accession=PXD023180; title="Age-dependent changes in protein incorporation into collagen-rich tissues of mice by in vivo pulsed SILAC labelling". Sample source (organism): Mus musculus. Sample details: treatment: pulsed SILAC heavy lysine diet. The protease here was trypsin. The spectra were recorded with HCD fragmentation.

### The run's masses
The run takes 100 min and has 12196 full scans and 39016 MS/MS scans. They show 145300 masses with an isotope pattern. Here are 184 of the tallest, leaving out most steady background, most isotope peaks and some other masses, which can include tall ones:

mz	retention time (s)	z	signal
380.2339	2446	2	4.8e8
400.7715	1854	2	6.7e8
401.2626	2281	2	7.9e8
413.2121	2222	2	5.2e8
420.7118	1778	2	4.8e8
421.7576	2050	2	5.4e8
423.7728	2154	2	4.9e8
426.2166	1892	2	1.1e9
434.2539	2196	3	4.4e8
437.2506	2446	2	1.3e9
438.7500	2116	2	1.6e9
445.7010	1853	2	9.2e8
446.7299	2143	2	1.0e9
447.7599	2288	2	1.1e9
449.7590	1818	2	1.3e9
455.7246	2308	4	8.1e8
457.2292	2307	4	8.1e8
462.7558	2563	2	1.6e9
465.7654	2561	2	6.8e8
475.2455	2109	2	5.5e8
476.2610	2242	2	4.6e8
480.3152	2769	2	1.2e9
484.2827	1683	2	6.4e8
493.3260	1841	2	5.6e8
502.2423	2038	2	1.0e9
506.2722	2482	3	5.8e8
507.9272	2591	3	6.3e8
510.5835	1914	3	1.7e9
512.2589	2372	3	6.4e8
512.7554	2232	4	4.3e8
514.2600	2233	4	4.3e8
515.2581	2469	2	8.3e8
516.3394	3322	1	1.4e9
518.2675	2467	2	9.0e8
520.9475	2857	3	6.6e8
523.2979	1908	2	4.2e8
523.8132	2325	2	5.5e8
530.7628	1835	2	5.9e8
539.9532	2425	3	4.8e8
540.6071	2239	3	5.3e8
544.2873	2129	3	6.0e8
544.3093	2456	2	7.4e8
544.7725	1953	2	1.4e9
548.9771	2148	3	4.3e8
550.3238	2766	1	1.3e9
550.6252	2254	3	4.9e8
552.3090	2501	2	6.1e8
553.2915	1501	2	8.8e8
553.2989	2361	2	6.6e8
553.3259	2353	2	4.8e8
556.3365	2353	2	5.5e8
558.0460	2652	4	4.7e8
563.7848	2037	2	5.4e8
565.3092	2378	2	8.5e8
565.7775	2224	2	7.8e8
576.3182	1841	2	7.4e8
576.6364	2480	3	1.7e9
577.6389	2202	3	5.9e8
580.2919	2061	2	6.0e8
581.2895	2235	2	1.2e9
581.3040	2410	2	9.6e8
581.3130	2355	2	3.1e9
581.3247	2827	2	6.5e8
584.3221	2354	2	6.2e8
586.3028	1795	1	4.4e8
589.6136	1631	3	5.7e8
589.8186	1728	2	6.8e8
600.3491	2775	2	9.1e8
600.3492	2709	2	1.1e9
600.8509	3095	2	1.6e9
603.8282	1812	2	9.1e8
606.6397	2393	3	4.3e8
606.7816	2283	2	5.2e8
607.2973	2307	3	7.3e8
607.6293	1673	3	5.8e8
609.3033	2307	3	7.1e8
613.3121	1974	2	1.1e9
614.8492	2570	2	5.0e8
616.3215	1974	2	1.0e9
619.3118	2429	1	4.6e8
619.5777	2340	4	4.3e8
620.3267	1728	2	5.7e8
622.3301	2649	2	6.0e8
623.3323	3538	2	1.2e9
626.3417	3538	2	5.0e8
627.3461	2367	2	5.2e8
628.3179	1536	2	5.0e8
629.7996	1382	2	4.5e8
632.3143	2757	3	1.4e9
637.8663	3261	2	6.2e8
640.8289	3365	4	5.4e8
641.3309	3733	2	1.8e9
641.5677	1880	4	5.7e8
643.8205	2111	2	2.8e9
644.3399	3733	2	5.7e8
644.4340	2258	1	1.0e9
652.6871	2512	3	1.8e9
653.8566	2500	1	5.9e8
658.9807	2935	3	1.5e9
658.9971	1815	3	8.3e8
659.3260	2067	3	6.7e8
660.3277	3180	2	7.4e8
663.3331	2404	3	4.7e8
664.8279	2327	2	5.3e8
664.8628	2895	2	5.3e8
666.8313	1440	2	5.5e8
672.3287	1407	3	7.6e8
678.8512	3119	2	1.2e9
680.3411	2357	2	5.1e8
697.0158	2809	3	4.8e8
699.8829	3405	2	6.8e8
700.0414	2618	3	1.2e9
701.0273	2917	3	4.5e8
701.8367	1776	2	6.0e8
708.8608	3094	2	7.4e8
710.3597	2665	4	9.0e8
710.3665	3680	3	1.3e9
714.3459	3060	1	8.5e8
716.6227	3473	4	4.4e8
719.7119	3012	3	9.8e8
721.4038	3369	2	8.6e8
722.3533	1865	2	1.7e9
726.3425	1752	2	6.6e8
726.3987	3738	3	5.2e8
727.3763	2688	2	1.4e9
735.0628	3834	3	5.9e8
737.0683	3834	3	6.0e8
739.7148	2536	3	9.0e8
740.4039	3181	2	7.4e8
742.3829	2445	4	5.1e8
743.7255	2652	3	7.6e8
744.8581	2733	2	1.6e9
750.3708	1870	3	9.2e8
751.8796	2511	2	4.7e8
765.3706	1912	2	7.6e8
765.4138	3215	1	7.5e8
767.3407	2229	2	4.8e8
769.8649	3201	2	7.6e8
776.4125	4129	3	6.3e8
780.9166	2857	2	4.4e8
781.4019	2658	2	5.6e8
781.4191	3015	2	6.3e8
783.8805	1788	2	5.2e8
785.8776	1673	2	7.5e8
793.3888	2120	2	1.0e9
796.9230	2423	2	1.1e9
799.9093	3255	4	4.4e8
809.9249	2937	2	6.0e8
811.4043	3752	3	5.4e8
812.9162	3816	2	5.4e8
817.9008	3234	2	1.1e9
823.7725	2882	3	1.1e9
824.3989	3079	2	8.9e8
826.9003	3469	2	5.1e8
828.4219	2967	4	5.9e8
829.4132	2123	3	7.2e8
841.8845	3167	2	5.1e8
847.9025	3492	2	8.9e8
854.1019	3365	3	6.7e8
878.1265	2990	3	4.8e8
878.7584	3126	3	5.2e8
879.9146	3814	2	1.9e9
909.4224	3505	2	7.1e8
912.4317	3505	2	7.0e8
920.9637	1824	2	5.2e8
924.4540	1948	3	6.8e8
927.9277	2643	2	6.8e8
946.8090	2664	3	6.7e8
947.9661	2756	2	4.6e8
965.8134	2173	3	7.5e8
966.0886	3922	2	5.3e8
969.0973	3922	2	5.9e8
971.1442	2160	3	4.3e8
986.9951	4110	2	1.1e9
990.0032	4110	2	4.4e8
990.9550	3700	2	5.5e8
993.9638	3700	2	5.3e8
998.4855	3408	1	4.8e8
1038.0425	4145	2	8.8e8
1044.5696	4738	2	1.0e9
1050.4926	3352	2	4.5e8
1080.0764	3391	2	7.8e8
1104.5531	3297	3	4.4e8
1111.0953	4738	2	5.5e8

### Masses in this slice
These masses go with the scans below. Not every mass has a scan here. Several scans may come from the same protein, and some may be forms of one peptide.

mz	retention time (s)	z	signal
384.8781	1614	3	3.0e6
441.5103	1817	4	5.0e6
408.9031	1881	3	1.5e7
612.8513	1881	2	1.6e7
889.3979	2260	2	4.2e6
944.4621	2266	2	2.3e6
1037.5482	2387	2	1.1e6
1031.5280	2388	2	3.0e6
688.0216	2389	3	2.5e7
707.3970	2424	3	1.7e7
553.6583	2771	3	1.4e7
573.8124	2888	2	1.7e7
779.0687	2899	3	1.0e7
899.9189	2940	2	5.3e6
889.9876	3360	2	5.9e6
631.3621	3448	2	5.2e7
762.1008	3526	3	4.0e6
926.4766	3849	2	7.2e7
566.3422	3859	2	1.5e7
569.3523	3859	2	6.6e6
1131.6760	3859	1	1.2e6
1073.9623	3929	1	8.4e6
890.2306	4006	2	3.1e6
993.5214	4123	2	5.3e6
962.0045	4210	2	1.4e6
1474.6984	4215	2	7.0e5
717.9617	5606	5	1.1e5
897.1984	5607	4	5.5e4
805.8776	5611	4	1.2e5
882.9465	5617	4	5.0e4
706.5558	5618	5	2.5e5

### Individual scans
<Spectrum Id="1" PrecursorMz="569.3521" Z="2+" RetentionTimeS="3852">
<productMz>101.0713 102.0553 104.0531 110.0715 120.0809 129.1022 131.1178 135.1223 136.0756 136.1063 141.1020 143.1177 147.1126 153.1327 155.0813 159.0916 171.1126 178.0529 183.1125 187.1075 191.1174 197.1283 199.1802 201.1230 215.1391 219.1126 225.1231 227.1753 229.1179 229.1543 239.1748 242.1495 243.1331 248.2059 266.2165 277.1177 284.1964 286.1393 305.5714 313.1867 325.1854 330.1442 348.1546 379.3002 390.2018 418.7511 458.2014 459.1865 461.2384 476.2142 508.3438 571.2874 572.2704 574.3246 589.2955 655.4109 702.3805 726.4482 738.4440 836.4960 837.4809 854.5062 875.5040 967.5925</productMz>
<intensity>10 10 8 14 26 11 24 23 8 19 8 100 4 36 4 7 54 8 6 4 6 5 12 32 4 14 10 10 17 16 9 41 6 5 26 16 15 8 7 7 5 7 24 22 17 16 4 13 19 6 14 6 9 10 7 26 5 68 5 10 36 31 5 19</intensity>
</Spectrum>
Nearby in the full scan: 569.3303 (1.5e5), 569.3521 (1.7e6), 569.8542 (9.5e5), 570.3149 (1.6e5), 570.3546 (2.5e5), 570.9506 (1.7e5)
Matches:
1. GLLQAFELLK(+6) (0.99)
Protein: Titin (Ttn, A2ASS6)
Ions assigned: y1 153.1327; y2 266.2165; y3 379.3002; y4 508.3438; y5 655.4109; y6 726.4482; y7 854.5062; y8 967.5925; b2 171.1126; b3 284.1964; y1-H2O 135.1223; y1-NH3 136.1063; y2-H2O 248.2059; y7-H2O 836.4960; y7-NH3 837.4809; y7-H2O++ 418.7511; a2 143.1177; internal AF-CO 191.1174; internal LL-CO 199.1802; internal EL-CO 215.1391; internal AF 219.1126; internal EL-H2O 225.1231; internal LL 227.1753; internal LQ 242.1495; internal EL 243.1331; internal FE 277.1177; internal LQA 313.1867; internal AFE-H2O 330.1442; internal AFE 348.1546; internal FEL 390.2018; internal AFEL 461.2384; internal QAFE 476.2142; immonium Q 101.0713; immonium E 102.0553; immonium F 120.0809

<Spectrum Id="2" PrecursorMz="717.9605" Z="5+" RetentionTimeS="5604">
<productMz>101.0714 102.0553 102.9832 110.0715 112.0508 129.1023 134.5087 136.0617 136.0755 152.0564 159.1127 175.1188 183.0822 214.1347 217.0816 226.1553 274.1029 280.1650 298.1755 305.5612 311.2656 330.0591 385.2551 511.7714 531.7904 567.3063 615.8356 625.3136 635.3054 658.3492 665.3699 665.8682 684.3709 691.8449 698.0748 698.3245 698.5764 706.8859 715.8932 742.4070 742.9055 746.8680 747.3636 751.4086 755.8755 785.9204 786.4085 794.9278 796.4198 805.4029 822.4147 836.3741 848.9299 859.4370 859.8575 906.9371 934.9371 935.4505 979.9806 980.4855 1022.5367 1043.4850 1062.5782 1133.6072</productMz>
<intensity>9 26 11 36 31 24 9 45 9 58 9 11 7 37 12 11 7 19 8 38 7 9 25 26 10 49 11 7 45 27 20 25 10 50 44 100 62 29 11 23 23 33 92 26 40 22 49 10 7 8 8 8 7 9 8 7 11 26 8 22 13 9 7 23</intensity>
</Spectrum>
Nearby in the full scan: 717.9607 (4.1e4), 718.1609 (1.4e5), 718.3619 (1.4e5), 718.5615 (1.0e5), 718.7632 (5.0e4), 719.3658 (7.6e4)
Matches:
1. KPPVFDQHLAPVTASEGDSVQLSC(cam)HVQGSEPIR (0.99)
Protein: Titin (Ttn, A2ASS6)
Ions assigned: y1 175.1188; y3 385.2551; y6 658.3492; y7 786.4085; y9 1022.5367; y9++ 511.7714; y11++ 635.3054; y12++ 691.8449; y13++ 755.8755; y14++ 805.4029; y15++ 848.9299; b2 226.1553; b6 684.3709; b9 1062.5782; b9++ 531.7904; b10 1133.6072; b10++ 567.3063; b11++ 615.8356; b12++ 665.3699; b13++ 715.8932; b14++ 751.4086; b15++ 794.9278; y13-H2O++ 746.8680; y13-NH3++ 747.3636; b13-H2O++ 706.8859; b14-H2O++ 742.4070; b14-NH3++ 742.9055; b15-H2O++ 785.9204; b19-H2O++ 979.9806; b19-NH3++ 980.4855; internal SE 217.0816; internal SEG 274.1029; internal PVT-H2O 280.1650; internal PVT 298.1755; immonium Q 101.0714; immonium E 102.0553; immonium H 110.0715; b12++ isotope 665.8682

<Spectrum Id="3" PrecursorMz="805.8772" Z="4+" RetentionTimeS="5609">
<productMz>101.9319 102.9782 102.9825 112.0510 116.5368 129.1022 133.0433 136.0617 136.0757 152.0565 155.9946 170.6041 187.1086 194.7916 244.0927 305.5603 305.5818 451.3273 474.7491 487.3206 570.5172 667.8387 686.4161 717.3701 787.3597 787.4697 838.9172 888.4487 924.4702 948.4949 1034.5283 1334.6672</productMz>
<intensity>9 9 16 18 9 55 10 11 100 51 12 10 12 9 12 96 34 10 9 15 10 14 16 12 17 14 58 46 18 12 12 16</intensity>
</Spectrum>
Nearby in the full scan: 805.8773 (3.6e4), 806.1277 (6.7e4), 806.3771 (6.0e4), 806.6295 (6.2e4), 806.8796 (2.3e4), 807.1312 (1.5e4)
Matches:
1. VDKGDSGQYTC(cam)YAVNEVGKDSC(cam)TAQLNIK (0.90)
Protein: Titin (Ttn, A2ASS6)
Ions assigned: y4 487.3206; y6 686.4161; y7 787.4697; y9 1034.5283; y12 1334.6672; y12++ 667.8387; y13++ 717.3701; y15++ 838.9172; y16++ 888.4487; b8 787.3597; y1-H2O 129.1022; a2 187.1086; internal NE 244.0927; immonium C(cam) 133.0433; immonium Y 136.0757

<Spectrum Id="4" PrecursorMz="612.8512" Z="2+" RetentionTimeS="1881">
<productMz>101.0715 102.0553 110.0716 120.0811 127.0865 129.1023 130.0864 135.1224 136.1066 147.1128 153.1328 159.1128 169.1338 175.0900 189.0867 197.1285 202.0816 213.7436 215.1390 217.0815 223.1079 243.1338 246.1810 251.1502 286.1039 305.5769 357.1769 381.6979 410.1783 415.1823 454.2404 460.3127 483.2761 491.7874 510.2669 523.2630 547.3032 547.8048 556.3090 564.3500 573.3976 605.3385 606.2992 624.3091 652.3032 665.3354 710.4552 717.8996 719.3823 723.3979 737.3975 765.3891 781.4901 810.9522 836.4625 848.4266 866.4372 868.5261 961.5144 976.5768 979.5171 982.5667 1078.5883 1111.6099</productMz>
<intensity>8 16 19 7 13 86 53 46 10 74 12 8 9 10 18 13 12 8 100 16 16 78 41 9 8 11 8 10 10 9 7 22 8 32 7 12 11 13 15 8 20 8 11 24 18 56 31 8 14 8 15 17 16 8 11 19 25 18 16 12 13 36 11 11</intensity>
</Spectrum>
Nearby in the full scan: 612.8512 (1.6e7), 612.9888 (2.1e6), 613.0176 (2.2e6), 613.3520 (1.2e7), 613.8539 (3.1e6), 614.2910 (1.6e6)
Matches:
1. LENSAHLTIVK (0.99)
Protein: Titin (Ttn, A2ASS6)
Ions assigned: y1 147.1128; y2 246.1810; y4 460.3127; y5 573.3976; y6 710.4552; y7 781.4901; y8 868.5261; y9 982.5667; y9++ 491.7874; y10 1111.6099; y10++ 556.3090; b2 243.1338; b3 357.1769; b6 652.3032; b7 765.3891; b8 866.4372; b9 979.5171; b10 1078.5883; y1-H2O 129.1023; y1-NH3 130.0864; y9-NH3++ 483.2761; y10-H2O++ 547.3032; b8-H2O 848.4266; b9-H2O 961.5144; a2 215.1390; a6 624.3091; a7 737.3975; internal NS 202.0816; internal HL 251.1502; internal NSAH 410.1783; immonium E 102.0553; immonium H 110.0716; y10-H2O++ isotope 547.8048

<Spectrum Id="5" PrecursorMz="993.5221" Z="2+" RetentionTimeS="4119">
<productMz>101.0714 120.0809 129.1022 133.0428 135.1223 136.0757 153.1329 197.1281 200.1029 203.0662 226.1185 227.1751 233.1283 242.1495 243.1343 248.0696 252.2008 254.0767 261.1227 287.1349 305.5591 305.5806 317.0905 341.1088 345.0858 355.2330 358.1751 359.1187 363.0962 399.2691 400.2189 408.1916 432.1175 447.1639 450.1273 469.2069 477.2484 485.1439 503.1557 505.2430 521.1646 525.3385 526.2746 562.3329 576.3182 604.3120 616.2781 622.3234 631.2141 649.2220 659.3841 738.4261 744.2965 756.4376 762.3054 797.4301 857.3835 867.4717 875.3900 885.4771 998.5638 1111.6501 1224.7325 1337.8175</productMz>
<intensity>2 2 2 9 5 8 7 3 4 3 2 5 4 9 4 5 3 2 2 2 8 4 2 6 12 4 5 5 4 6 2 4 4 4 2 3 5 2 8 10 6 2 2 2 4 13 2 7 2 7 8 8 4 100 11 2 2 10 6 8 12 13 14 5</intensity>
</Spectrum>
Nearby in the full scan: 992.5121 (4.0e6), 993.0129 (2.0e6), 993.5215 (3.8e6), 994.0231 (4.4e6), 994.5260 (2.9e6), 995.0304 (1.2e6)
Matches:
1. DSC(cam)SAQILILEPPYFVK(+6) (0.99)
Protein: Titin (Ttn, A2ASS6)
Ions assigned: y1 153.1329; y2 252.2008; y3 399.2691; y4 562.3329; y5 659.3841; y6 756.4376; y7 885.4771; y8 998.5638; y9 1111.6501; y10 1224.7325; y11 1337.8175; b2 203.0662; b3 363.0962; b4 450.1273; b5 521.1646; b6 649.2220; b7 762.3054; b8 875.3900; y1-H2O 135.1223; y7-H2O 867.4717; b3-H2O 345.0858; b4-H2O 432.1175; b5-H2O 503.1557; b6-H2O 631.2141; b7-H2O 744.2965; b8-H2O 857.3835; internal AQ 200.1029; internal IL 227.1751; internal PY-CO 233.1283; internal QI 242.1495; internal LE 243.1343; internal SC(cam) 248.0696; internal PY 261.1227; internal SAQ 287.1349; internal QIL 355.2330; internal PPY 358.1751; internal SAQI 400.2189; internal PYF 408.1916; internal C(cam)SAQ 447.1639; internal PPYF 505.2430; internal PPYFV 604.3120; immonium Q 101.0714; immonium F 120.0809; immonium C(cam) 133.0428; immonium Y 136.0757

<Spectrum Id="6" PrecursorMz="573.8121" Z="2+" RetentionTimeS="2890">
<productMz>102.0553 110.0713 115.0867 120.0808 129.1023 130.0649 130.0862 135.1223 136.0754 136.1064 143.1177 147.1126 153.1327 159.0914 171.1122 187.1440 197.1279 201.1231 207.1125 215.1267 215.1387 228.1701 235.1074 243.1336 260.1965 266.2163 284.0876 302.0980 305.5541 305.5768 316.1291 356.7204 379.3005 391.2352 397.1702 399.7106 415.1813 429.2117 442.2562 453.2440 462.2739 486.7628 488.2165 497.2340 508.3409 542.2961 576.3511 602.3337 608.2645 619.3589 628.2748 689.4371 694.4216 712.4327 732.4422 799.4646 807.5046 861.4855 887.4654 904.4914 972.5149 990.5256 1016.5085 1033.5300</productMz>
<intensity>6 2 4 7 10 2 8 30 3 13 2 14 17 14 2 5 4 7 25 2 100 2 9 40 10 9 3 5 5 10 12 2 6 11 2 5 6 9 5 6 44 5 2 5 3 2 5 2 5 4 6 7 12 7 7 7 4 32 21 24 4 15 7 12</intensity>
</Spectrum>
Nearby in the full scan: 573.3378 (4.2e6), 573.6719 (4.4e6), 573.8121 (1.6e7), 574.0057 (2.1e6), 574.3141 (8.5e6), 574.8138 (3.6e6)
Matches:
1. IEGDLR(cit)AMLK (0.90)
Protein: Titin (Ttn, A2ASS6)
Ions assigned: y1 147.1126; y2 260.1965; y3 391.2352; y4 462.2739; y5 619.3589; y6 732.4422; y8 904.4914; y9 1033.5300; b2 243.1336; b4 415.1813; y1-H2O 129.1023; y1-NH3 130.0862; y5-NH3 602.3337; y8-NH3 887.4654; y9-NH3 1016.5085; b4-H2O 397.1702; a2 215.1387; internal EGD-H2O 284.0876; internal EGD 302.0980; immonium E 102.0553

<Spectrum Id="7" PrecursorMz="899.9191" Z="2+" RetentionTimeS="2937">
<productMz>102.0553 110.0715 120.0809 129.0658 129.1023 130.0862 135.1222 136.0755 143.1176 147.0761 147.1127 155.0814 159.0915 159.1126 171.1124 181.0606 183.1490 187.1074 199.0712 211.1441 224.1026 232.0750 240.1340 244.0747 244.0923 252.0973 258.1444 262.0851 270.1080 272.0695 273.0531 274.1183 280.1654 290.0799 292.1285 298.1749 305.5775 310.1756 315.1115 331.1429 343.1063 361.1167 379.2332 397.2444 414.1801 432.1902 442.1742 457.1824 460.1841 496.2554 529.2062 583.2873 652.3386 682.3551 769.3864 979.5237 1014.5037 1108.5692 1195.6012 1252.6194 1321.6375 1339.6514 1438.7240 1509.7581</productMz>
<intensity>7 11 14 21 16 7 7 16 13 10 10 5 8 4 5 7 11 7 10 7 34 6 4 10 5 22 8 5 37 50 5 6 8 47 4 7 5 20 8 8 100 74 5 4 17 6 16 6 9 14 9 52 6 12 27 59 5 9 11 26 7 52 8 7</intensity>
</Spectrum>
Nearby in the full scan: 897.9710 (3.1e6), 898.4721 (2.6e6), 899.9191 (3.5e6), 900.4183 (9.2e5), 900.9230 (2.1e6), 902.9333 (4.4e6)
Matches:
1. EC(cam)AVSGSEPISVSWYK (0.99)
Protein: Titin (Ttn, A2ASS6)
Ions assigned: y1 147.1127; y2 310.1756; y3 496.2554; y4 583.2873; y5 682.3551; y6 769.3864; y8 979.5237; y9 1108.5692; y10 1195.6012; y11 1252.6194; y12 1339.6514; y13 1438.7240; y14 1509.7581; b2 290.0799; b3 361.1167; b4 460.1841; y1-H2O 129.1023; y1-NH3 130.0862; y12-H2O 1321.6375; b2-H2O 272.0695; b3-H2O 343.1063; b4-H2O 442.1742; b5-H2O 529.2062; a1 102.0553; a2 262.0851; a4 432.1902; internal AV-CO 143.1176; internal VS-CO 159.1126; internal AV 171.1124; internal PI-CO 183.1490; internal VS 187.1074; internal PI 211.1441; internal C(cam)A 232.0750; internal AVS-H2O 240.1340; internal AVS 258.1444; internal SW 274.1183; internal PIS-H2O 280.1654; internal PIS 298.1749; internal C(cam)AV 331.1429; internal PISV 397.2444; immonium Y 136.0755; immonium W 159.0915

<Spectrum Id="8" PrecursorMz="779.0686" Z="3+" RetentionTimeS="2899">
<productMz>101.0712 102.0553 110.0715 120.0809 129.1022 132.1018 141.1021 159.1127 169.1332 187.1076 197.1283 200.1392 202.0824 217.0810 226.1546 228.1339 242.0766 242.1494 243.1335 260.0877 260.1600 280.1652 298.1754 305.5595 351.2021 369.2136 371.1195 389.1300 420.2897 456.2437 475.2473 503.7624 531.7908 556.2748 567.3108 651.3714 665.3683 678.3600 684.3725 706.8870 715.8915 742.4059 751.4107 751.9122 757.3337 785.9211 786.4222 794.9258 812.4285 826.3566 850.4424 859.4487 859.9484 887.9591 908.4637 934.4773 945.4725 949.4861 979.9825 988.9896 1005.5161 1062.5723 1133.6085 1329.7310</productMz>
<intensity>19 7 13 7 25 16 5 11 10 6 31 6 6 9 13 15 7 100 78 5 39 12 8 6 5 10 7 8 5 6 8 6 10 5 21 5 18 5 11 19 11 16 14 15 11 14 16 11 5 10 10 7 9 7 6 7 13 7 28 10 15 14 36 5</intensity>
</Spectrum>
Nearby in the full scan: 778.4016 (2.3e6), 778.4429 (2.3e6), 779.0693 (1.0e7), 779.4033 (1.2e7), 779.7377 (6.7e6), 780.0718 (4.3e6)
Against scan 2, this peptide measures about 1250.58 Da lighter. Recurring here: scan 2's b9, b9++, b10, b10++, b12++, b13++, b14++ and b15++.
Matches:
1. KPPVFDQHLAPVTASEGDSVQL (0.99)
Protein: Titin (Ttn, A2ASS6)
Ions assigned: y1 132.1018; y2 260.1600; b2 226.1546; b6 684.3725; b7 812.4285; b8 949.4861; b8++ 475.2473; b9 1062.5723; b9++ 531.7908; b10 1133.6085; b10++ 567.3108; b12 1329.7310; b12++ 665.3683; b13++ 715.8915; b14++ 751.4107; b15++ 794.9258; b16++ 859.4487; b17++ 887.9591; b18++ 945.4725; b19++ 988.9896; y2-H2O 242.1494; y2-NH3 243.1335; b13-H2O++ 706.8870; b14-H2O++ 742.4059; b15-H2O++ 785.9211; b16-H2O++ 850.4424; b19-H2O++ 979.9825; internal SV-CO 159.1127; internal PV-CO 169.1332; internal SV 187.1076; internal PV 197.1283; internal VQ-CO 200.1392; internal SE 217.0810; internal VQ 228.1339; internal GDS-H2O 242.0766; internal GDS 260.0877; internal PVT-H2O 280.1652; internal PVT 298.1754; internal APVT 369.2136; internal SEGD 389.1300; internal PVTAS 456.2437; internal PPVFD 556.2748; immonium Q 101.0712; immonium E 102.0553; immonium H 110.0715; immonium F 120.0809; b14++ isotope 751.9122; b15-H2O++ isotope 786.4222; b16++ isotope 859.9484

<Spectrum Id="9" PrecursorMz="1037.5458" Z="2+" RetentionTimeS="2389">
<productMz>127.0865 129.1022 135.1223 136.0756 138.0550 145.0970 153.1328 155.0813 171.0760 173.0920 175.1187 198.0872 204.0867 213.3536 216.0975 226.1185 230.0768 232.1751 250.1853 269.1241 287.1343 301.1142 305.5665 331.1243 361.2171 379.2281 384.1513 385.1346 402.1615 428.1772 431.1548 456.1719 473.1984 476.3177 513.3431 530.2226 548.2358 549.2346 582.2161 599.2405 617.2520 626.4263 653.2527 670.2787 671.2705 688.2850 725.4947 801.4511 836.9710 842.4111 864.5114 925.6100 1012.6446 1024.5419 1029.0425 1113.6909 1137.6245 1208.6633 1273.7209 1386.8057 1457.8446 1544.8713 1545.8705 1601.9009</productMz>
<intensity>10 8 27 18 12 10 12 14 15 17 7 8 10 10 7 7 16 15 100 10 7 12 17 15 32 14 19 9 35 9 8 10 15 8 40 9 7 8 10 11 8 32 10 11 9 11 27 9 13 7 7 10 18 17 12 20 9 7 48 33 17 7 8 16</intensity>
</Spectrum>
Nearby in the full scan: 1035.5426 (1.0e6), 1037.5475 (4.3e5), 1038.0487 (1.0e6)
Matches:
1. ATNDAGSALC(cam)TSSIVIK(+6)EPK(+6) (0.99)
Protein: Titin (Ttn, A2ASS6)
Ions assigned: y1 153.1328; y2 250.1853; y3 379.2281; y4 513.3431; y5 626.4263; y6 725.4947; y8 925.6100; y9 1012.6446; y10 1113.6909; y11 1273.7209; y12 1386.8057; y13 1457.8446; y14 1544.8713; y15 1601.9009; y15++ 801.4511; y16++ 836.9710; b2 173.0920; b3 287.1343; b4 402.1615; b5 473.1984; b6 530.2226; b7 617.2520; b8 688.2850; y1-H2O 135.1223; y2-H2O 232.1751; y3-H2O 361.2171; b2-H2O 155.0813; b3-H2O 269.1241; b4-H2O 384.1513; b4-NH3 385.1346; b5-NH3 456.1719; b7-H2O 599.2405; b8-H2O 670.2787; a2 145.0970; precursor-NH3++ 1029.0425; internal TN-H2O 198.0872; internal TN 216.0975; internal ND 230.0768; internal NDA 301.1142; internal TND 331.1243; internal VIK(+6)E 476.3177; y14 isotope 1545.8705

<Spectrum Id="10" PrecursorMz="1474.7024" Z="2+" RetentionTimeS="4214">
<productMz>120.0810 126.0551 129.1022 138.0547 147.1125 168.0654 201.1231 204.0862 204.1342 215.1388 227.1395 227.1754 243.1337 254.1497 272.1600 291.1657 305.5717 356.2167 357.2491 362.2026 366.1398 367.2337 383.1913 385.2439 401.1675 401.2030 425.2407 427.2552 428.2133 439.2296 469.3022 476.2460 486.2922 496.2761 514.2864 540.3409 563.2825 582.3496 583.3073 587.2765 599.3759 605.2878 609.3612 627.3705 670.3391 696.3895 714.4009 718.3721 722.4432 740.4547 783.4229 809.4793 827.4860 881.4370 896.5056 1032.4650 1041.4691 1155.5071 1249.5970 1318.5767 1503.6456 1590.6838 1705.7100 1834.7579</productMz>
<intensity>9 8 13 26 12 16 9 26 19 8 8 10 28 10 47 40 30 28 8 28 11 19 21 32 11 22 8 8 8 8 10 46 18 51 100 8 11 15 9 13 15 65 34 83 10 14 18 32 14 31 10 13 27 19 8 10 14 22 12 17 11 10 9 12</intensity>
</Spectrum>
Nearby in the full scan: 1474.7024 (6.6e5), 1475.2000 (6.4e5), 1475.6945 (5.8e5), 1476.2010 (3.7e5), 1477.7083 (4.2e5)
Matches:
1. SAILEILSSTVEDSGQYNC(cam)YIENASGK (0.99)
Protein: Titin (Ttn, A2ASS6)
Ions assigned: y1 147.1125; y2 204.1342; y3 291.1657; y4 362.2026; y5 476.2460; y6 605.2878; y7 718.3721; y8 881.4370; y9 1041.4691; y10 1155.5071; y11 1318.5767; y13 1503.6456; y14 1590.6838; y15 1705.7100; y16 1834.7579; b3 272.1600; b4 385.2439; b5 514.2864; b6 627.3705; b7 740.4547; b8 827.4860; y1-H2O 129.1022; y6-H2O 587.2765; b3-H2O 254.1497; b4-H2O 367.2337; b5-H2O 496.2761; b6-H2O 609.3612; b7-H2O 722.4432; b8-H2O 809.4793; b9-H2O 896.5056; a4 357.2491; a5 486.2922; a6 599.3759; internal LS 201.1231; internal LE-CO 215.1388; internal IL 227.1754; internal LE 243.1337; internal ILE 356.2167; internal AILE 427.2552; internal IENA 428.2133; internal ILEI 469.3022

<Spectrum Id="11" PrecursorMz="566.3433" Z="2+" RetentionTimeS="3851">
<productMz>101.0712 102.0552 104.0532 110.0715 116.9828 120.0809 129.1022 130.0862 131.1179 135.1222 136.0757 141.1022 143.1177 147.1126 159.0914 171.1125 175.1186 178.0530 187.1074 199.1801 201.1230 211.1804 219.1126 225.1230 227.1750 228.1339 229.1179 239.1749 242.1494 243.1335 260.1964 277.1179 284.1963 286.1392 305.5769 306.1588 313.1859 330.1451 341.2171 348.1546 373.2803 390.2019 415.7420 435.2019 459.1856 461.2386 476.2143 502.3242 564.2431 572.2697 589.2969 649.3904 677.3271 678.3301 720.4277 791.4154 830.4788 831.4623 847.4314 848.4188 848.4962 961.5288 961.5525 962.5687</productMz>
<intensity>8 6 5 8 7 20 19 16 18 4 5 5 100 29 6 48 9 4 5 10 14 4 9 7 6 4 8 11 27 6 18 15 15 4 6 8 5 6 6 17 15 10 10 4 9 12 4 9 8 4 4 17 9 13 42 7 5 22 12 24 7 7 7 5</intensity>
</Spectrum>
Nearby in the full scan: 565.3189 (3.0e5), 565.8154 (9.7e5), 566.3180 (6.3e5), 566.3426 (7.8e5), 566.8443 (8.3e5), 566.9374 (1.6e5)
Relative to scan 1, this peptide measures about 6.02 Da lighter. Shared peaks include scan 1's b2 and b3. Moved by the same mass: scan 1's y1 to 147.1126, y2 to 260.1964, y3 to 373.2803, y4 to 502.3242, y5 to 649.3904.
Matches:
1. GLLQAFELLK (0.99)
Protein: Titin (Ttn, A2ASS6)
Ions assigned: y1 147.1126; y2 260.1964; y3 373.2803; y4 502.3242; y5 649.3904; y6 720.4277; b2 171.1125; b3 284.1963; y1-H2O 129.1022; y1-NH3 130.0862; y7-H2O 830.4788; y7-NH3 831.4623; y7-H2O++ 415.7420; a2 143.1177; internal LL-CO 199.1801; internal AF 219.1126; internal EL-H2O 225.1230; internal LL 227.1750; internal LQ 242.1494; internal EL 243.1335; internal FE 277.1179; internal LQA 313.1859; internal AFE-H2O 330.1451; internal AFE 348.1546; internal FEL 390.2019; internal AFEL 461.2386; internal QAFE 476.2143; immonium Q 101.0712; immonium E 102.0552; immonium F 120.0809

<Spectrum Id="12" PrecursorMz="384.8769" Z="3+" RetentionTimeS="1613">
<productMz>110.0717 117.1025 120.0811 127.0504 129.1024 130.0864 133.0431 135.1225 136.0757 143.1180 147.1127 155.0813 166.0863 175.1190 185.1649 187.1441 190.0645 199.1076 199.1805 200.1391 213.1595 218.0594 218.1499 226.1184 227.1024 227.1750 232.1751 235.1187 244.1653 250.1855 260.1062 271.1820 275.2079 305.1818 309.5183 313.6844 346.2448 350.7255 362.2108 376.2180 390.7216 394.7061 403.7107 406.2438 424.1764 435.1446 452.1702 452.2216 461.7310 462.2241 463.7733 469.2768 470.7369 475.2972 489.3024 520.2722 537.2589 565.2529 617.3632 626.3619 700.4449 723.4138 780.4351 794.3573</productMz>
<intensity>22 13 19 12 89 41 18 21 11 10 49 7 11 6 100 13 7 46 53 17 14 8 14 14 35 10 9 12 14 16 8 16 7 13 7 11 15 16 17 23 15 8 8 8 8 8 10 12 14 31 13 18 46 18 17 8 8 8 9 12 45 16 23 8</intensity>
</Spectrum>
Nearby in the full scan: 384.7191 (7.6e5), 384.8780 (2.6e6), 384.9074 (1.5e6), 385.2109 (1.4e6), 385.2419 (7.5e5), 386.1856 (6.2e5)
Matches:
1. LVC(cam)GPHIASAK (0.99)
Protein: Titin (Ttn, A2ASS6)
Ions assigned: y1 147.1127; y2 218.1499; y3 305.1818; y4 376.2180; y5 489.3024; y6 626.3619; y6++ 313.6844; y7 723.4138; y7++ 362.2108; y8 780.4351; y8++ 390.7216; y9++ 470.7369; y10++ 520.2722; b2 213.1595; y1-H2O 129.1024; y1-NH3 130.0864; y2-H2O 200.1391; y9-H2O++ 461.7310; y9-NH3++ 462.2241; a2 185.1649; internal C(cam)GPH 452.1702; immonium H 110.0717; immonium C(cam) 133.0431

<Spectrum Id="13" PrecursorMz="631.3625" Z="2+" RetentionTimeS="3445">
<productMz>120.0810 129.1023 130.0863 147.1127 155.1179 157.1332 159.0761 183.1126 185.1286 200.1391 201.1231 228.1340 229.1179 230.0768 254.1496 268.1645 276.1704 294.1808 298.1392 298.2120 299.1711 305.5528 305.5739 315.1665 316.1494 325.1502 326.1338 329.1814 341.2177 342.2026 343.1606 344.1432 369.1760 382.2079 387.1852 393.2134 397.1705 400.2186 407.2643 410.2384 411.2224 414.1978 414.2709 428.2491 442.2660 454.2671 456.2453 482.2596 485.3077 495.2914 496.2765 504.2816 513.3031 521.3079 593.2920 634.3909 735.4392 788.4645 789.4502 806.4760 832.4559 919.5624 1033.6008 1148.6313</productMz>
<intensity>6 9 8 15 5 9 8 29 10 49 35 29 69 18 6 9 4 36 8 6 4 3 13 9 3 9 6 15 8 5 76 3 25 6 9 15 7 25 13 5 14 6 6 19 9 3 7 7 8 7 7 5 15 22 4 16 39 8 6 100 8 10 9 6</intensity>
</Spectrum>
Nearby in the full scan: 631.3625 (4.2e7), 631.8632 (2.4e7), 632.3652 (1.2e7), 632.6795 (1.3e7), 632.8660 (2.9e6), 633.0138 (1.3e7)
Matches:
1. LDNIATLNIFK (0.99)
Protein: Titin (Ttn, A2ASS6)
Ions assigned: y1 147.1127; y2 294.1808; y3 407.2643; y4 521.3079; y5 634.3909; y6 735.4392; y7 806.4760; y8 919.5624; y9 1033.6008; y10 1148.6313; b2 229.1179; b3 343.1606; b4 456.2453; y1-H2O 129.1023; y1-NH3 130.0863; y2-H2O 276.1704; y4-NH3 504.2816; y7-H2O 788.4645; y7-NH3 789.4502; b3-H2O 325.1502; b3-NH3 326.1338; a2 201.1231; a3 315.1665; a4 428.2491; internal IA-CO 157.1332; internal IA 185.1286; internal NI-CO 200.1391; internal NI 228.1340; internal DN 230.0768; internal NIA 299.1711; internal TLN 329.1814; internal LNI 341.2177; internal NIAT 400.2186; internal DNIA 414.1978; internal TLNI 442.2660; immonium F 120.0810

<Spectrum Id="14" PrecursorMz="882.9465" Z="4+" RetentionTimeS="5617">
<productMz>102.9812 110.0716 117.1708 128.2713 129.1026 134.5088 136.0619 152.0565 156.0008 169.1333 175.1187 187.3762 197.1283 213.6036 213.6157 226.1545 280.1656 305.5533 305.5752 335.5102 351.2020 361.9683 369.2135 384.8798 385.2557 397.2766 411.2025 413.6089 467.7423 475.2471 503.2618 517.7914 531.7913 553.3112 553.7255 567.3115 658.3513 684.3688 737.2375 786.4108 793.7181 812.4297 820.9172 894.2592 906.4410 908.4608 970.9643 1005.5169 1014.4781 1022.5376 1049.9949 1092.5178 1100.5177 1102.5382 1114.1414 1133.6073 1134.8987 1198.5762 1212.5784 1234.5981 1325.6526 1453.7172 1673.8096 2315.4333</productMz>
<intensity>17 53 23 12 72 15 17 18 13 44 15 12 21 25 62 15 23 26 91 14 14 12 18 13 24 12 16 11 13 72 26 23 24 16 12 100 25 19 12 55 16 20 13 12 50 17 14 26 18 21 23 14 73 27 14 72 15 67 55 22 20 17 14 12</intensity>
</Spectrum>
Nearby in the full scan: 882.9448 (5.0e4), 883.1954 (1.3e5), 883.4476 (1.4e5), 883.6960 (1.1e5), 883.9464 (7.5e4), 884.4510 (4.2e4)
Relative to scan 2, the neutral mass is about 57.01 Da lighter. Recurring here: that scan's b9++, b10, b10++, y1, y3, y6, y7 and y9.
Matches:
1. KPPVFDQHLAPVTASEGDSVQLSCHVQGSEPIR (0.99)
Protein: Titin (Ttn, A2ASS6)
Ions assigned: y1 175.1187; y3 385.2557; y6 658.3513; y7 786.4108; y9 1022.5376; y11 1212.5784; y12 1325.6526; y13 1453.7172; y17++ 906.4410; y18++ 970.9643; y19++ 1014.4781; y20++ 1049.9949; y21++ 1100.5177; y23++ 1198.5762; b2 226.1545; b6 684.3688; b7 812.4297; b8++ 475.2471; b9++ 531.7913; b10 1133.6073; b10++ 567.3115; y9-NH3 1005.5169; y9-NH3++ 503.2618; internal PV-CO 169.1333; internal PV 197.1283; internal APVT 369.2135; immonium H 110.0716

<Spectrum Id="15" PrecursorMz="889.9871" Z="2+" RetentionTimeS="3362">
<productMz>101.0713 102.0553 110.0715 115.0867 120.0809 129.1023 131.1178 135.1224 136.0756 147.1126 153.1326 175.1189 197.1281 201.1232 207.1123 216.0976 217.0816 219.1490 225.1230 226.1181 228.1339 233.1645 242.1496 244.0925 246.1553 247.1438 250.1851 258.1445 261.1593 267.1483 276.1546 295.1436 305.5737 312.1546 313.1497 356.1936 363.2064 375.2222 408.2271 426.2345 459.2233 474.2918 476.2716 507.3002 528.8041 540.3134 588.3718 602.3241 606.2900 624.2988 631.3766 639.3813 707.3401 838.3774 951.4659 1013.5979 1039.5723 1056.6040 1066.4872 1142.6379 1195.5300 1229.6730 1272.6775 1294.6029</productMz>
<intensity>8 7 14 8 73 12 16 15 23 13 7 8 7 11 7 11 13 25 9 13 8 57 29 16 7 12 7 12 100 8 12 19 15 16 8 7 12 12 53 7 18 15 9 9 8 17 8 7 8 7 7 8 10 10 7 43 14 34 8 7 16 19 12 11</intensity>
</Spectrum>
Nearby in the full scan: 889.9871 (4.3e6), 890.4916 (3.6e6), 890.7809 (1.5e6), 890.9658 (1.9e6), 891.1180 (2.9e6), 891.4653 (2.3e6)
Matches:
1. LFFVSEPQSIR(cit)VVEK (0.90)
Protein: Titin (Ttn, A2ASS6)
Ions assigned: y1 147.1126; y2 276.1546; y3 375.2222; y4 474.2918; y5 631.3766; y9 1056.6040; y9++ 528.8041; y11 1272.6775; b2 261.1593; b3 408.2271; b4 507.3002; y1-H2O 129.1023; y2-H2O 258.1445; y9-NH3 1039.5723; a2 233.1645; internal SI 201.1232; internal QS 216.0976; internal SE 217.0816; internal FV-CO 219.1490; internal PQ 226.1181; internal FV 247.1438; internal FF-CO 267.1483; internal FF 295.1436; internal PQS 313.1497; internal PQSI 426.2345; immonium Q 101.0713; immonium E 102.0553; immonium F 120.0809

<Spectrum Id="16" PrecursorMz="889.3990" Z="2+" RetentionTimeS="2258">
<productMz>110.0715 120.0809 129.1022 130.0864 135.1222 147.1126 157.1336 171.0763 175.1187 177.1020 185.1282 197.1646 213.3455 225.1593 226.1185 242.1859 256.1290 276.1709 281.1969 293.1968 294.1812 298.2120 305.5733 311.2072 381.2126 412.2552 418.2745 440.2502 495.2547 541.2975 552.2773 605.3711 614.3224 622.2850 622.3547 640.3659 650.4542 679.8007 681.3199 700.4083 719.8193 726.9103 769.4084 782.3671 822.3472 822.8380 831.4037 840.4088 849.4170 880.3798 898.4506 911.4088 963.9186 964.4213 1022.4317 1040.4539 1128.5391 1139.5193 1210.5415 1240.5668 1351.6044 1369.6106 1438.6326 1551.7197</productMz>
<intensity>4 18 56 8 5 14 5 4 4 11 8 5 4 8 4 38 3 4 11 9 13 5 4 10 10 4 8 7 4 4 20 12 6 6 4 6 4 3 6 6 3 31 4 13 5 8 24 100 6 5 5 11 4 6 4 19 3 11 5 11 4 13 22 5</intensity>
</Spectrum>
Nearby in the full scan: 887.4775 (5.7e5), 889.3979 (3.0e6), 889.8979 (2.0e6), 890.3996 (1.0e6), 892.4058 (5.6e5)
Matches:
1. KLS(ph)ETVEETEGNSFK (0.99)
Protein: Titin (Ttn, A2ASS6)
Ions assigned: y1 147.1126; y2 294.1812; y3 381.2126; y4 495.2547; y5 552.2773; y6 681.3199; y7 782.3671; y8 911.4088; y9 1040.4539; y10 1139.5193; y11 1240.5668; y12 1369.6106; b2 242.1859; y1-H2O 129.1022; y1-NH3 130.0864; y2-H2O 276.1709; y9-H2O 1022.4317; y12-H2O 1351.6044; y13-H3PO4 1438.6326; y13-H3PO4++ 719.8193; y14-H3PO4 1551.7197; b2-NH3 225.1593; b3-H3PO4 311.2072; b4-H3PO4 440.2502; b5-H3PO4 541.2975; b6-H3PO4 640.3659; b7-H3PO4 769.4084; b8-H3PO4 898.4506; b10-H3PO4 1128.5391; precursor-H3PO4++ 840.4088; immonium F 120.0809

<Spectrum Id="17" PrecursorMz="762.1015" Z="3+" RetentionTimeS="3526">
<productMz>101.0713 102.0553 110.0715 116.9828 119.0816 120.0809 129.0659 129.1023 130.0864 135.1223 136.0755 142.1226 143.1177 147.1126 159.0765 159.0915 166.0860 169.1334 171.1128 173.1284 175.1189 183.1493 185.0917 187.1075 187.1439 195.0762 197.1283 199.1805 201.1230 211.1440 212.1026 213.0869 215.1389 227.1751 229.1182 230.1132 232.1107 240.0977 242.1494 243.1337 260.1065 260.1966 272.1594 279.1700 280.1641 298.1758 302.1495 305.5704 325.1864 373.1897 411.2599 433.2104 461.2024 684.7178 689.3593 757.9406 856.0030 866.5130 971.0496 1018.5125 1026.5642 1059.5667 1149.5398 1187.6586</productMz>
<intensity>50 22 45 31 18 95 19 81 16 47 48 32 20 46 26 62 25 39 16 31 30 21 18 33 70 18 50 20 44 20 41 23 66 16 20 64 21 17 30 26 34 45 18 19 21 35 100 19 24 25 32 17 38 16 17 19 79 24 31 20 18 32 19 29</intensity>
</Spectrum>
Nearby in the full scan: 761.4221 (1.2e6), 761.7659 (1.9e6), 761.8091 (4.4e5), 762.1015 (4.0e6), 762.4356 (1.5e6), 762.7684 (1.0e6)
Matches:
1. LTQTEPVTLIKDIENQTVLK picked at isotope +1 (0.90)
Protein: Titin (Ttn, A2ASS6)
Ions assigned: y1 147.1126; y2 260.1966; y9 1059.5667; y10 1187.6586; y13++ 757.9406; y15++ 856.0030; y17++ 971.0496; b2 215.1389; y1-H2O 129.1023; y1-NH3 130.0864; y18-NH3++ 1026.5642; b2-H2O 197.1283; b3-H2O 325.1864; a2 187.1439; internal PVT-H2O 280.1641; internal PVT 298.1758; internal PVTL 411.2599; immonium Q 101.0713; immonium E 102.0553

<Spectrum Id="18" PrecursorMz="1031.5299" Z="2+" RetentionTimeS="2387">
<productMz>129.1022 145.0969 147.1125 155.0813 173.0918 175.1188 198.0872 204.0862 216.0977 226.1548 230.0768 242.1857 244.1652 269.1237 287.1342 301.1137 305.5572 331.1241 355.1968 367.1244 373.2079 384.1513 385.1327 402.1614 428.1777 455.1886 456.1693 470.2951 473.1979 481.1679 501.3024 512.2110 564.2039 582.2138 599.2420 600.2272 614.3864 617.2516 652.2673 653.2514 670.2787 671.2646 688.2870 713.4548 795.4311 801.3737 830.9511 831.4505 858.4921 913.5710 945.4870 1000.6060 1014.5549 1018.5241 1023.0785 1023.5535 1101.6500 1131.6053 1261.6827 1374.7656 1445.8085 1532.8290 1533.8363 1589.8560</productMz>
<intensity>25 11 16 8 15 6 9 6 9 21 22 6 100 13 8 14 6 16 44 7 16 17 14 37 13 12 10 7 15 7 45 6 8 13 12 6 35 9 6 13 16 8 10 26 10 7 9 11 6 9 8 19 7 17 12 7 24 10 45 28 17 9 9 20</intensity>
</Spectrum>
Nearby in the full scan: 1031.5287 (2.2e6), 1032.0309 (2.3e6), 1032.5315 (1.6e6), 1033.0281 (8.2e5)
Compared with scan 9, this peptide measures about 12.03 Da lighter. The peaks in common include that scan's b2, b3, b4, b5, b7 and b8. Shifted by that mass: that scan's y4 to 501.3024, y5 to 614.3864, y6 to 713.4548, y8 to 913.5710, y9 to 1000.6060.
Matches:
1. ATNDAGSALC(cam)TSSIVIKEPK (0.99)
Protein: Titin (Ttn, A2ASS6)
Ions assigned: y1 147.1125; y2 244.1652; y3 373.2079; y4 501.3024; y5 614.3864; y6 713.4548; y8 913.5710; y9 1000.6060; y10 1101.6500; y11 1261.6827; y12 1374.7656; y13 1445.8085; y14 1532.8290; y15 1589.8560; y15++ 795.4311; y16++ 830.9511; y18++ 945.4870; b2 173.0918; b3 287.1342; b4 402.1614; b5 473.1979; b7 617.2516; b8 688.2870; b9 801.3737; y1-H2O 129.1022; y2-H2O 226.1548; y3-H2O 355.1968; b2-H2O 155.0813; b3-H2O 269.1237; b4-H2O 384.1513; b4-NH3 385.1327; b5-H2O 455.1886; b5-NH3 456.1693; b6-H2O 512.2110; b7-H2O 599.2420; b7-NH3 600.2272; b8-H2O 670.2787; b8-NH3 671.2646; a2 145.0969; internal TN-H2O 198.0872; internal TN 216.0977; internal ND 230.0768; internal IK 242.1857; internal NDA 301.1137; internal TND 331.1241; internal VIKE 470.2951; y16++ isotope 831.4505; y14 isotope 1533.8363

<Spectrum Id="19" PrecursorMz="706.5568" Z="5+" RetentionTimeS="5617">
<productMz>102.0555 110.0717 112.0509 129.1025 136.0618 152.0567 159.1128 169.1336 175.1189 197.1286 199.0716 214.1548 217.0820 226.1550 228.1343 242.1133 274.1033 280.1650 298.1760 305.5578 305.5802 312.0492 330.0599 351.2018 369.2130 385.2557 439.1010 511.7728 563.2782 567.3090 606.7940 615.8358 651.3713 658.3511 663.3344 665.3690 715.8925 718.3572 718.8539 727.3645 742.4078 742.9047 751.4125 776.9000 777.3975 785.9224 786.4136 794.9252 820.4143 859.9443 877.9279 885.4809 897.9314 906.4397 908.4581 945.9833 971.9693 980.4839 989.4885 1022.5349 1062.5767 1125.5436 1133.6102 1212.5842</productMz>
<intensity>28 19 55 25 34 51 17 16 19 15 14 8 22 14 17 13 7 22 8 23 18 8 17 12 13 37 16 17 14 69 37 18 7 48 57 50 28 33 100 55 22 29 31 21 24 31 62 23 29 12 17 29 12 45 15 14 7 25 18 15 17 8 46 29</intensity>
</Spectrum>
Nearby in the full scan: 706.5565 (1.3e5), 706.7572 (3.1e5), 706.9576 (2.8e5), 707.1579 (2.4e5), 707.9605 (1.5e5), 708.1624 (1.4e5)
The same neutral mass as scan 14, in a different charge state and at about the same time. Shared peaks include scan 14's b10++, y1, y3, y6, y7, y9, y11 and y17++.
Matches:
1. KPPVFDQHLAPVTASEGDSVQLSCHVQGSEPIR (0.99)
Protein: Titin (Ttn, A2ASS6)
Ions assigned: y1 175.1189; y3 385.2557; y6 658.3511; y7 786.4136; y8 885.4809; y9 1022.5349; y9++ 511.7728; y10 1125.5436; y10++ 563.2782; y11 1212.5842; y11++ 606.7940; y12++ 663.3344; y13++ 727.3645; y14++ 776.9000; y15++ 820.4143; y16++ 877.9279; y17++ 906.4397; b2 226.1550; b9 1062.5767; b10 1133.6102; b10++ 567.3090; b11++ 615.8358; b12++ 665.3690; b13++ 715.8925; b14++ 751.4125; b15++ 794.9252; y13-H2O++ 718.3572; y13-NH3++ 718.8539; y17-NH3++ 897.9314; b14-H2O++ 742.4078; b14-NH3++ 742.9047; b15-H2O++ 785.9224; b19-NH3++ 980.4839; internal PV-CO 169.1336; internal PV 197.1286; internal SE-H2O 199.0716; internal SE 217.0820; internal VQ 228.1343; internal SEG 274.1033; internal PVT-H2O 280.1650; internal PVT 298.1760; internal APVT 369.2130; immonium E 102.0555; immonium H 110.0717; y14++ isotope 777.3975

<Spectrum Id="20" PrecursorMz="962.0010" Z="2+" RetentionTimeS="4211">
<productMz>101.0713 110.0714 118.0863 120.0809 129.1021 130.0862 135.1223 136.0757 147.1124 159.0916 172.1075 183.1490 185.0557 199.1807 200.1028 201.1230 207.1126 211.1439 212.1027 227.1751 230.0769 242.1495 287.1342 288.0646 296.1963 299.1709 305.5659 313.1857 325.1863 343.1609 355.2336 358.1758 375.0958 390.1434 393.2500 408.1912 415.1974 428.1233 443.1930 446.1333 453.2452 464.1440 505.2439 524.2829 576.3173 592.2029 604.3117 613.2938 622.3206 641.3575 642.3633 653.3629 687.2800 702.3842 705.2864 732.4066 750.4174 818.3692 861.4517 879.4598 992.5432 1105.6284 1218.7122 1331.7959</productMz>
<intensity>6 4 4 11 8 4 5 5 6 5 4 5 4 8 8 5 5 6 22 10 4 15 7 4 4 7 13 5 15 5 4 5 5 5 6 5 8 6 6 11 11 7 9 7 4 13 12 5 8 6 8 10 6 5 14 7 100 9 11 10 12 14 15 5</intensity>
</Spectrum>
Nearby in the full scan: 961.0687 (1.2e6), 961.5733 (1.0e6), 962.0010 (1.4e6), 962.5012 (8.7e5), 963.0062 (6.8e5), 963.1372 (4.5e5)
Matches:
1. DSCSAQILILEPPYFVK (0.99)
Protein: Titin (Ttn, A2ASS6)
Ions assigned: y1 147.1124; y3 393.2500; y5 653.3629; y6 750.4174; y7 879.4598; y8 992.5432; y9 1105.6284; y10 1218.7122; y11 1331.7959; b5 464.1440; b6 592.2029; b7 705.2864; b8 818.3692; y1-H2O 129.1021; y1-NH3 130.0862; y7-H2O 861.4517; b2-H2O 185.0557; b3-H2O 288.0646; b4-H2O 375.0958; b5-H2O 446.1333; b7-H2O 687.2800; internal AQ-CO 172.1075; internal IL-CO 199.1807; internal AQ 200.1028; internal IL 227.1751; internal QI 242.1495; internal SAQ 287.1342; internal AQI 313.1857; internal QIL 355.2336; internal PPY 358.1758; internal CSAQ 390.1434; internal PYF 408.1912; internal PPYF 505.2439; internal PPYFV 604.3117; immonium Q 101.0713; immonium F 120.0809; immonium Y 136.0757

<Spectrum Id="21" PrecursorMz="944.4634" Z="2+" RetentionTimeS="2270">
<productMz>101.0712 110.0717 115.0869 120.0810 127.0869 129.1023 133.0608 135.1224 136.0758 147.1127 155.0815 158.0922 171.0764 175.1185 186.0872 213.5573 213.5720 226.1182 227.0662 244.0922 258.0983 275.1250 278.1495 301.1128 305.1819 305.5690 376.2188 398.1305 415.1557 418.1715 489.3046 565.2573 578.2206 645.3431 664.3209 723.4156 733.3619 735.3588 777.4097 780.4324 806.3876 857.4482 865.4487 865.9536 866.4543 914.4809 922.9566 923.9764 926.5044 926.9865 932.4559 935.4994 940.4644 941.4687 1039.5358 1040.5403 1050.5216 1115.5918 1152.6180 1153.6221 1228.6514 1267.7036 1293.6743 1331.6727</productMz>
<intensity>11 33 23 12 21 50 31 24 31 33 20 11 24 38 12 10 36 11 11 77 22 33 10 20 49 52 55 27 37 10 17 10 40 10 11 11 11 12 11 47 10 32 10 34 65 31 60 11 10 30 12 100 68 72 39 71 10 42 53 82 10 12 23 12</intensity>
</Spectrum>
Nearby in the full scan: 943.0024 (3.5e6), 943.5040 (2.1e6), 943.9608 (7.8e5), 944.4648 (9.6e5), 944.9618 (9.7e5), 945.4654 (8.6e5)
Matches:
1. DQGN(deam)YRLVC(cam)GPHIASAK picked at isotope +1 (0.65)
2. DQGNYRLVC(cam)GPHIASAK picked at isotope +2 (0.20)
The extra dalton could be deamidation or an isotope peak.
Protein: Titin (Ttn, A2ASS6)
Ions assigned under the best match: y1 147.1127; y3 305.1819; y4 376.2188; y5 489.3046; y7 723.4156; y8 780.4324; y9 940.4644; y10 1039.5358; y11 1152.6180; b2 244.0922; b3 301.1128; y1-H2O 129.1023; b2-NH3 227.0662; b4-H2O 398.1305; immonium Q 101.0712; immonium H 110.0717; immonium Y 136.0758; y9 isotope 941.4687; y10 isotope 1040.5403; y11 isotope 1153.6221

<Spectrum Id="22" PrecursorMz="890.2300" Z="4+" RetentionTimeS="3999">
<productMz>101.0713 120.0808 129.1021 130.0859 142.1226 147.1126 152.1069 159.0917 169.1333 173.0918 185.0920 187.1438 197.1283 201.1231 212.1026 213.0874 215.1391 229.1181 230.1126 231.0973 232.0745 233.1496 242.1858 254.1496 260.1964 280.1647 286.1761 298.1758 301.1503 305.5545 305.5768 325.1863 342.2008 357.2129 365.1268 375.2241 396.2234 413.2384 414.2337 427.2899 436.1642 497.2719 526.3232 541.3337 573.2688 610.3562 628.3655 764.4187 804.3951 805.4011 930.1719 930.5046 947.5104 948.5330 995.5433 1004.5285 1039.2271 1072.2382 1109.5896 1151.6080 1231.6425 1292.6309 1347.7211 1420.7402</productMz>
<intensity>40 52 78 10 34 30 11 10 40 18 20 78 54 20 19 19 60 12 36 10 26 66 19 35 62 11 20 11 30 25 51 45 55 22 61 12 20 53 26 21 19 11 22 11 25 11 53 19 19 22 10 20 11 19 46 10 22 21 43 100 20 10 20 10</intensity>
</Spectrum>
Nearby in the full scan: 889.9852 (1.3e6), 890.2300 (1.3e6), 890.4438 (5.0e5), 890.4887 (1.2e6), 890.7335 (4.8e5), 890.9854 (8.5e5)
Matches:
1. LTQTEPVTLIKDIENQTVLKDNDAIFEIDIK picked at isotope +1 (0.80)
2. LTQTEPVTLIKDIEN(deam)QTVLKDNDAIFEIDIK (0.05)
3. another sequence or form (0.15)
The extra dalton could be deamidation or an isotope peak.
Protein: Titin (Ttn, A2ASS6)
Ions assigned under the best match: y1 147.1126; y2 260.1964; y3 375.2241; y6 764.4187; y8 948.5330; y11 1292.6309; y12 1420.7402; y19++ 1109.5896; y24+++ 930.1719; y26+++ 995.5433; y28+++ 1072.2382; b2 215.1391; y1-H2O 129.1021; y1-NH3 130.0859; y2-H2O 242.1858; y3-H2O 357.2129; b2-H2O 197.1283; b3-H2O 325.1863; a2 187.1438; internal PVT-H2O 280.1647; internal PVT 298.1758; internal IDI 342.2008; internal VTLI 427.2899; immonium Q 101.0713; immonium F 120.0808; y24+++ isotope 930.5046

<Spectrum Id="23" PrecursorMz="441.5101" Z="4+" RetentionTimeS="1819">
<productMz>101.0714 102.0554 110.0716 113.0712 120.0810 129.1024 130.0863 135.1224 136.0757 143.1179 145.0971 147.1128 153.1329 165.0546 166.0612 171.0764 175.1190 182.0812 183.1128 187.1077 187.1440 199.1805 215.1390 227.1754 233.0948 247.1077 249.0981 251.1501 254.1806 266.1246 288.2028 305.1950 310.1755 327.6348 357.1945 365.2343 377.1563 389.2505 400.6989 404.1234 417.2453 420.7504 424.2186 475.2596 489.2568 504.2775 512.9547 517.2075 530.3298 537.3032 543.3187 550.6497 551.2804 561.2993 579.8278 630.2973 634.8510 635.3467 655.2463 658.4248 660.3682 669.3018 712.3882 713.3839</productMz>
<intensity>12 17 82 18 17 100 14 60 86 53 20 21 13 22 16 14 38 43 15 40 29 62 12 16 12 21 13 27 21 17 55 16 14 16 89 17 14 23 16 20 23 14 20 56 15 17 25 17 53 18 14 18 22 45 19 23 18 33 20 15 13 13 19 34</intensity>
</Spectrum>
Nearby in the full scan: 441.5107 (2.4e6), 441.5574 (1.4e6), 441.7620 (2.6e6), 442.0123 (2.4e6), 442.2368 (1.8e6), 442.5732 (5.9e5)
Matches:
1. ILIHQKGDEAKLEIR (0.99)
Protein: Titin (Ttn, A2ASS6)
Ions assigned: y1 175.1190; y2 288.2028; y3 417.2453; y4 530.3298; y5 658.4248; y6++ 365.2343; y10++ 579.8278; y12++ 712.3882; y12+++ 475.2596; y13+++ 512.9547; y14+++ 550.6497; b2 227.1754; y7-H2O++ 420.7504; y11-H2O++ 634.8510; y11-NH3++ 635.3467; a2 199.1805; immonium Q 101.0714; immonium E 102.0554; immonium H 110.0716

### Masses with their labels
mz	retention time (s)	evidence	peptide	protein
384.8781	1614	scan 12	LVC(cam)GPHIASAK	Ttn
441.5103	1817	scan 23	ILIHQKGDEAKLEIR	Ttn
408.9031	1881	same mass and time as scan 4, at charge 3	LENSAHLTIVK	Ttn
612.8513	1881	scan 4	LENSAHLTIVK	Ttn
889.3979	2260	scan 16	KLS(ph)ETVEETEGNSFK	Ttn
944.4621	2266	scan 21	DQGN(deam)YRLVC(cam)GPHIASAK picked at isotope +1 (uncertain)	Ttn
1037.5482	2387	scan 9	ATNDAGSALC(cam)TSSIVIK(+6)EPK(+6)	Ttn
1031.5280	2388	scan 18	ATNDAGSALC(cam)TSSIVIKEPK	Ttn
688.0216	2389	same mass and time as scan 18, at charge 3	ATNDAGSALC(cam)TSSIVIKEPK	Ttn
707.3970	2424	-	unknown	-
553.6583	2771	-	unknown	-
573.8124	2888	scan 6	IEGDLR(cit)AMLK	Ttn
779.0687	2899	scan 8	KPPVFDQHLAPVTASEGDSVQL	Ttn
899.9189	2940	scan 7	EC(cam)AVSGSEPISVSWYK	Ttn
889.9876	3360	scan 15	LFFVSEPQSIR(cit)VVEK	Ttn
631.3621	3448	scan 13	LDNIATLNIFK	Ttn
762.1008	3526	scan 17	LTQTEPVTLIKDIENQTVLK picked at isotope +1	Ttn
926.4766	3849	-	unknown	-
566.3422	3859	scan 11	GLLQAFELLK	Ttn
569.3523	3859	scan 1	GLLQAFELLK(+6)	Ttn
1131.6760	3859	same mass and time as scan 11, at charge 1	GLLQAFELLK	Ttn
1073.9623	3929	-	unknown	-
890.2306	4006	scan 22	LTQTEPVTLIKDIENQTVLKDNDAIFEIDIK picked at isotope +1 (uncertain)	Ttn
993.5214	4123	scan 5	DSC(cam)SAQILILEPPYFVK(+6)	Ttn
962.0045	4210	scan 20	DSCSAQILILEPPYFVK	Ttn
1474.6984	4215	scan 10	SAILEILSSTVEDSGQYNC(cam)YIENASGK	Ttn
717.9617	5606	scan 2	KPPVFDQHLAPVTASEGDSVQLSC(cam)HVQGSEPIR	Ttn
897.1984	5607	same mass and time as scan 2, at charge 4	KPPVFDQHLAPVTASEGDSVQLSC(cam)HVQGSEPIR	Ttn
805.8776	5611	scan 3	VDKGDSGQYTC(cam)YAVNEVGKDSC(cam)TAQLNIK	Ttn
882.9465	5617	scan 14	KPPVFDQHLAPVTASEGDSVQLSCHVQGSEPIR	Ttn
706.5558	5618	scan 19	KPPVFDQHLAPVTASEGDSVQLSCHVQGSEPIR	Ttn

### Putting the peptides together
- Scans 1, 2, 3, 4, 5, 6, 7, 8, 9, 10, 11, 12, 13, 14, 15, 16, 17, 18, 19, 20, 21, 22 and 23: 18 peptides of Titin (Ttn, A2ASS6). These scans cover residues 8810-8853, 8965-8980, 8996-9006, 9092-9131, 9142-9156, 9212-9264, 9342-9356, 9389-9403, 9441-9450, 9493-9502, 9538-9568 and 9611-9627 of its 35213 residues.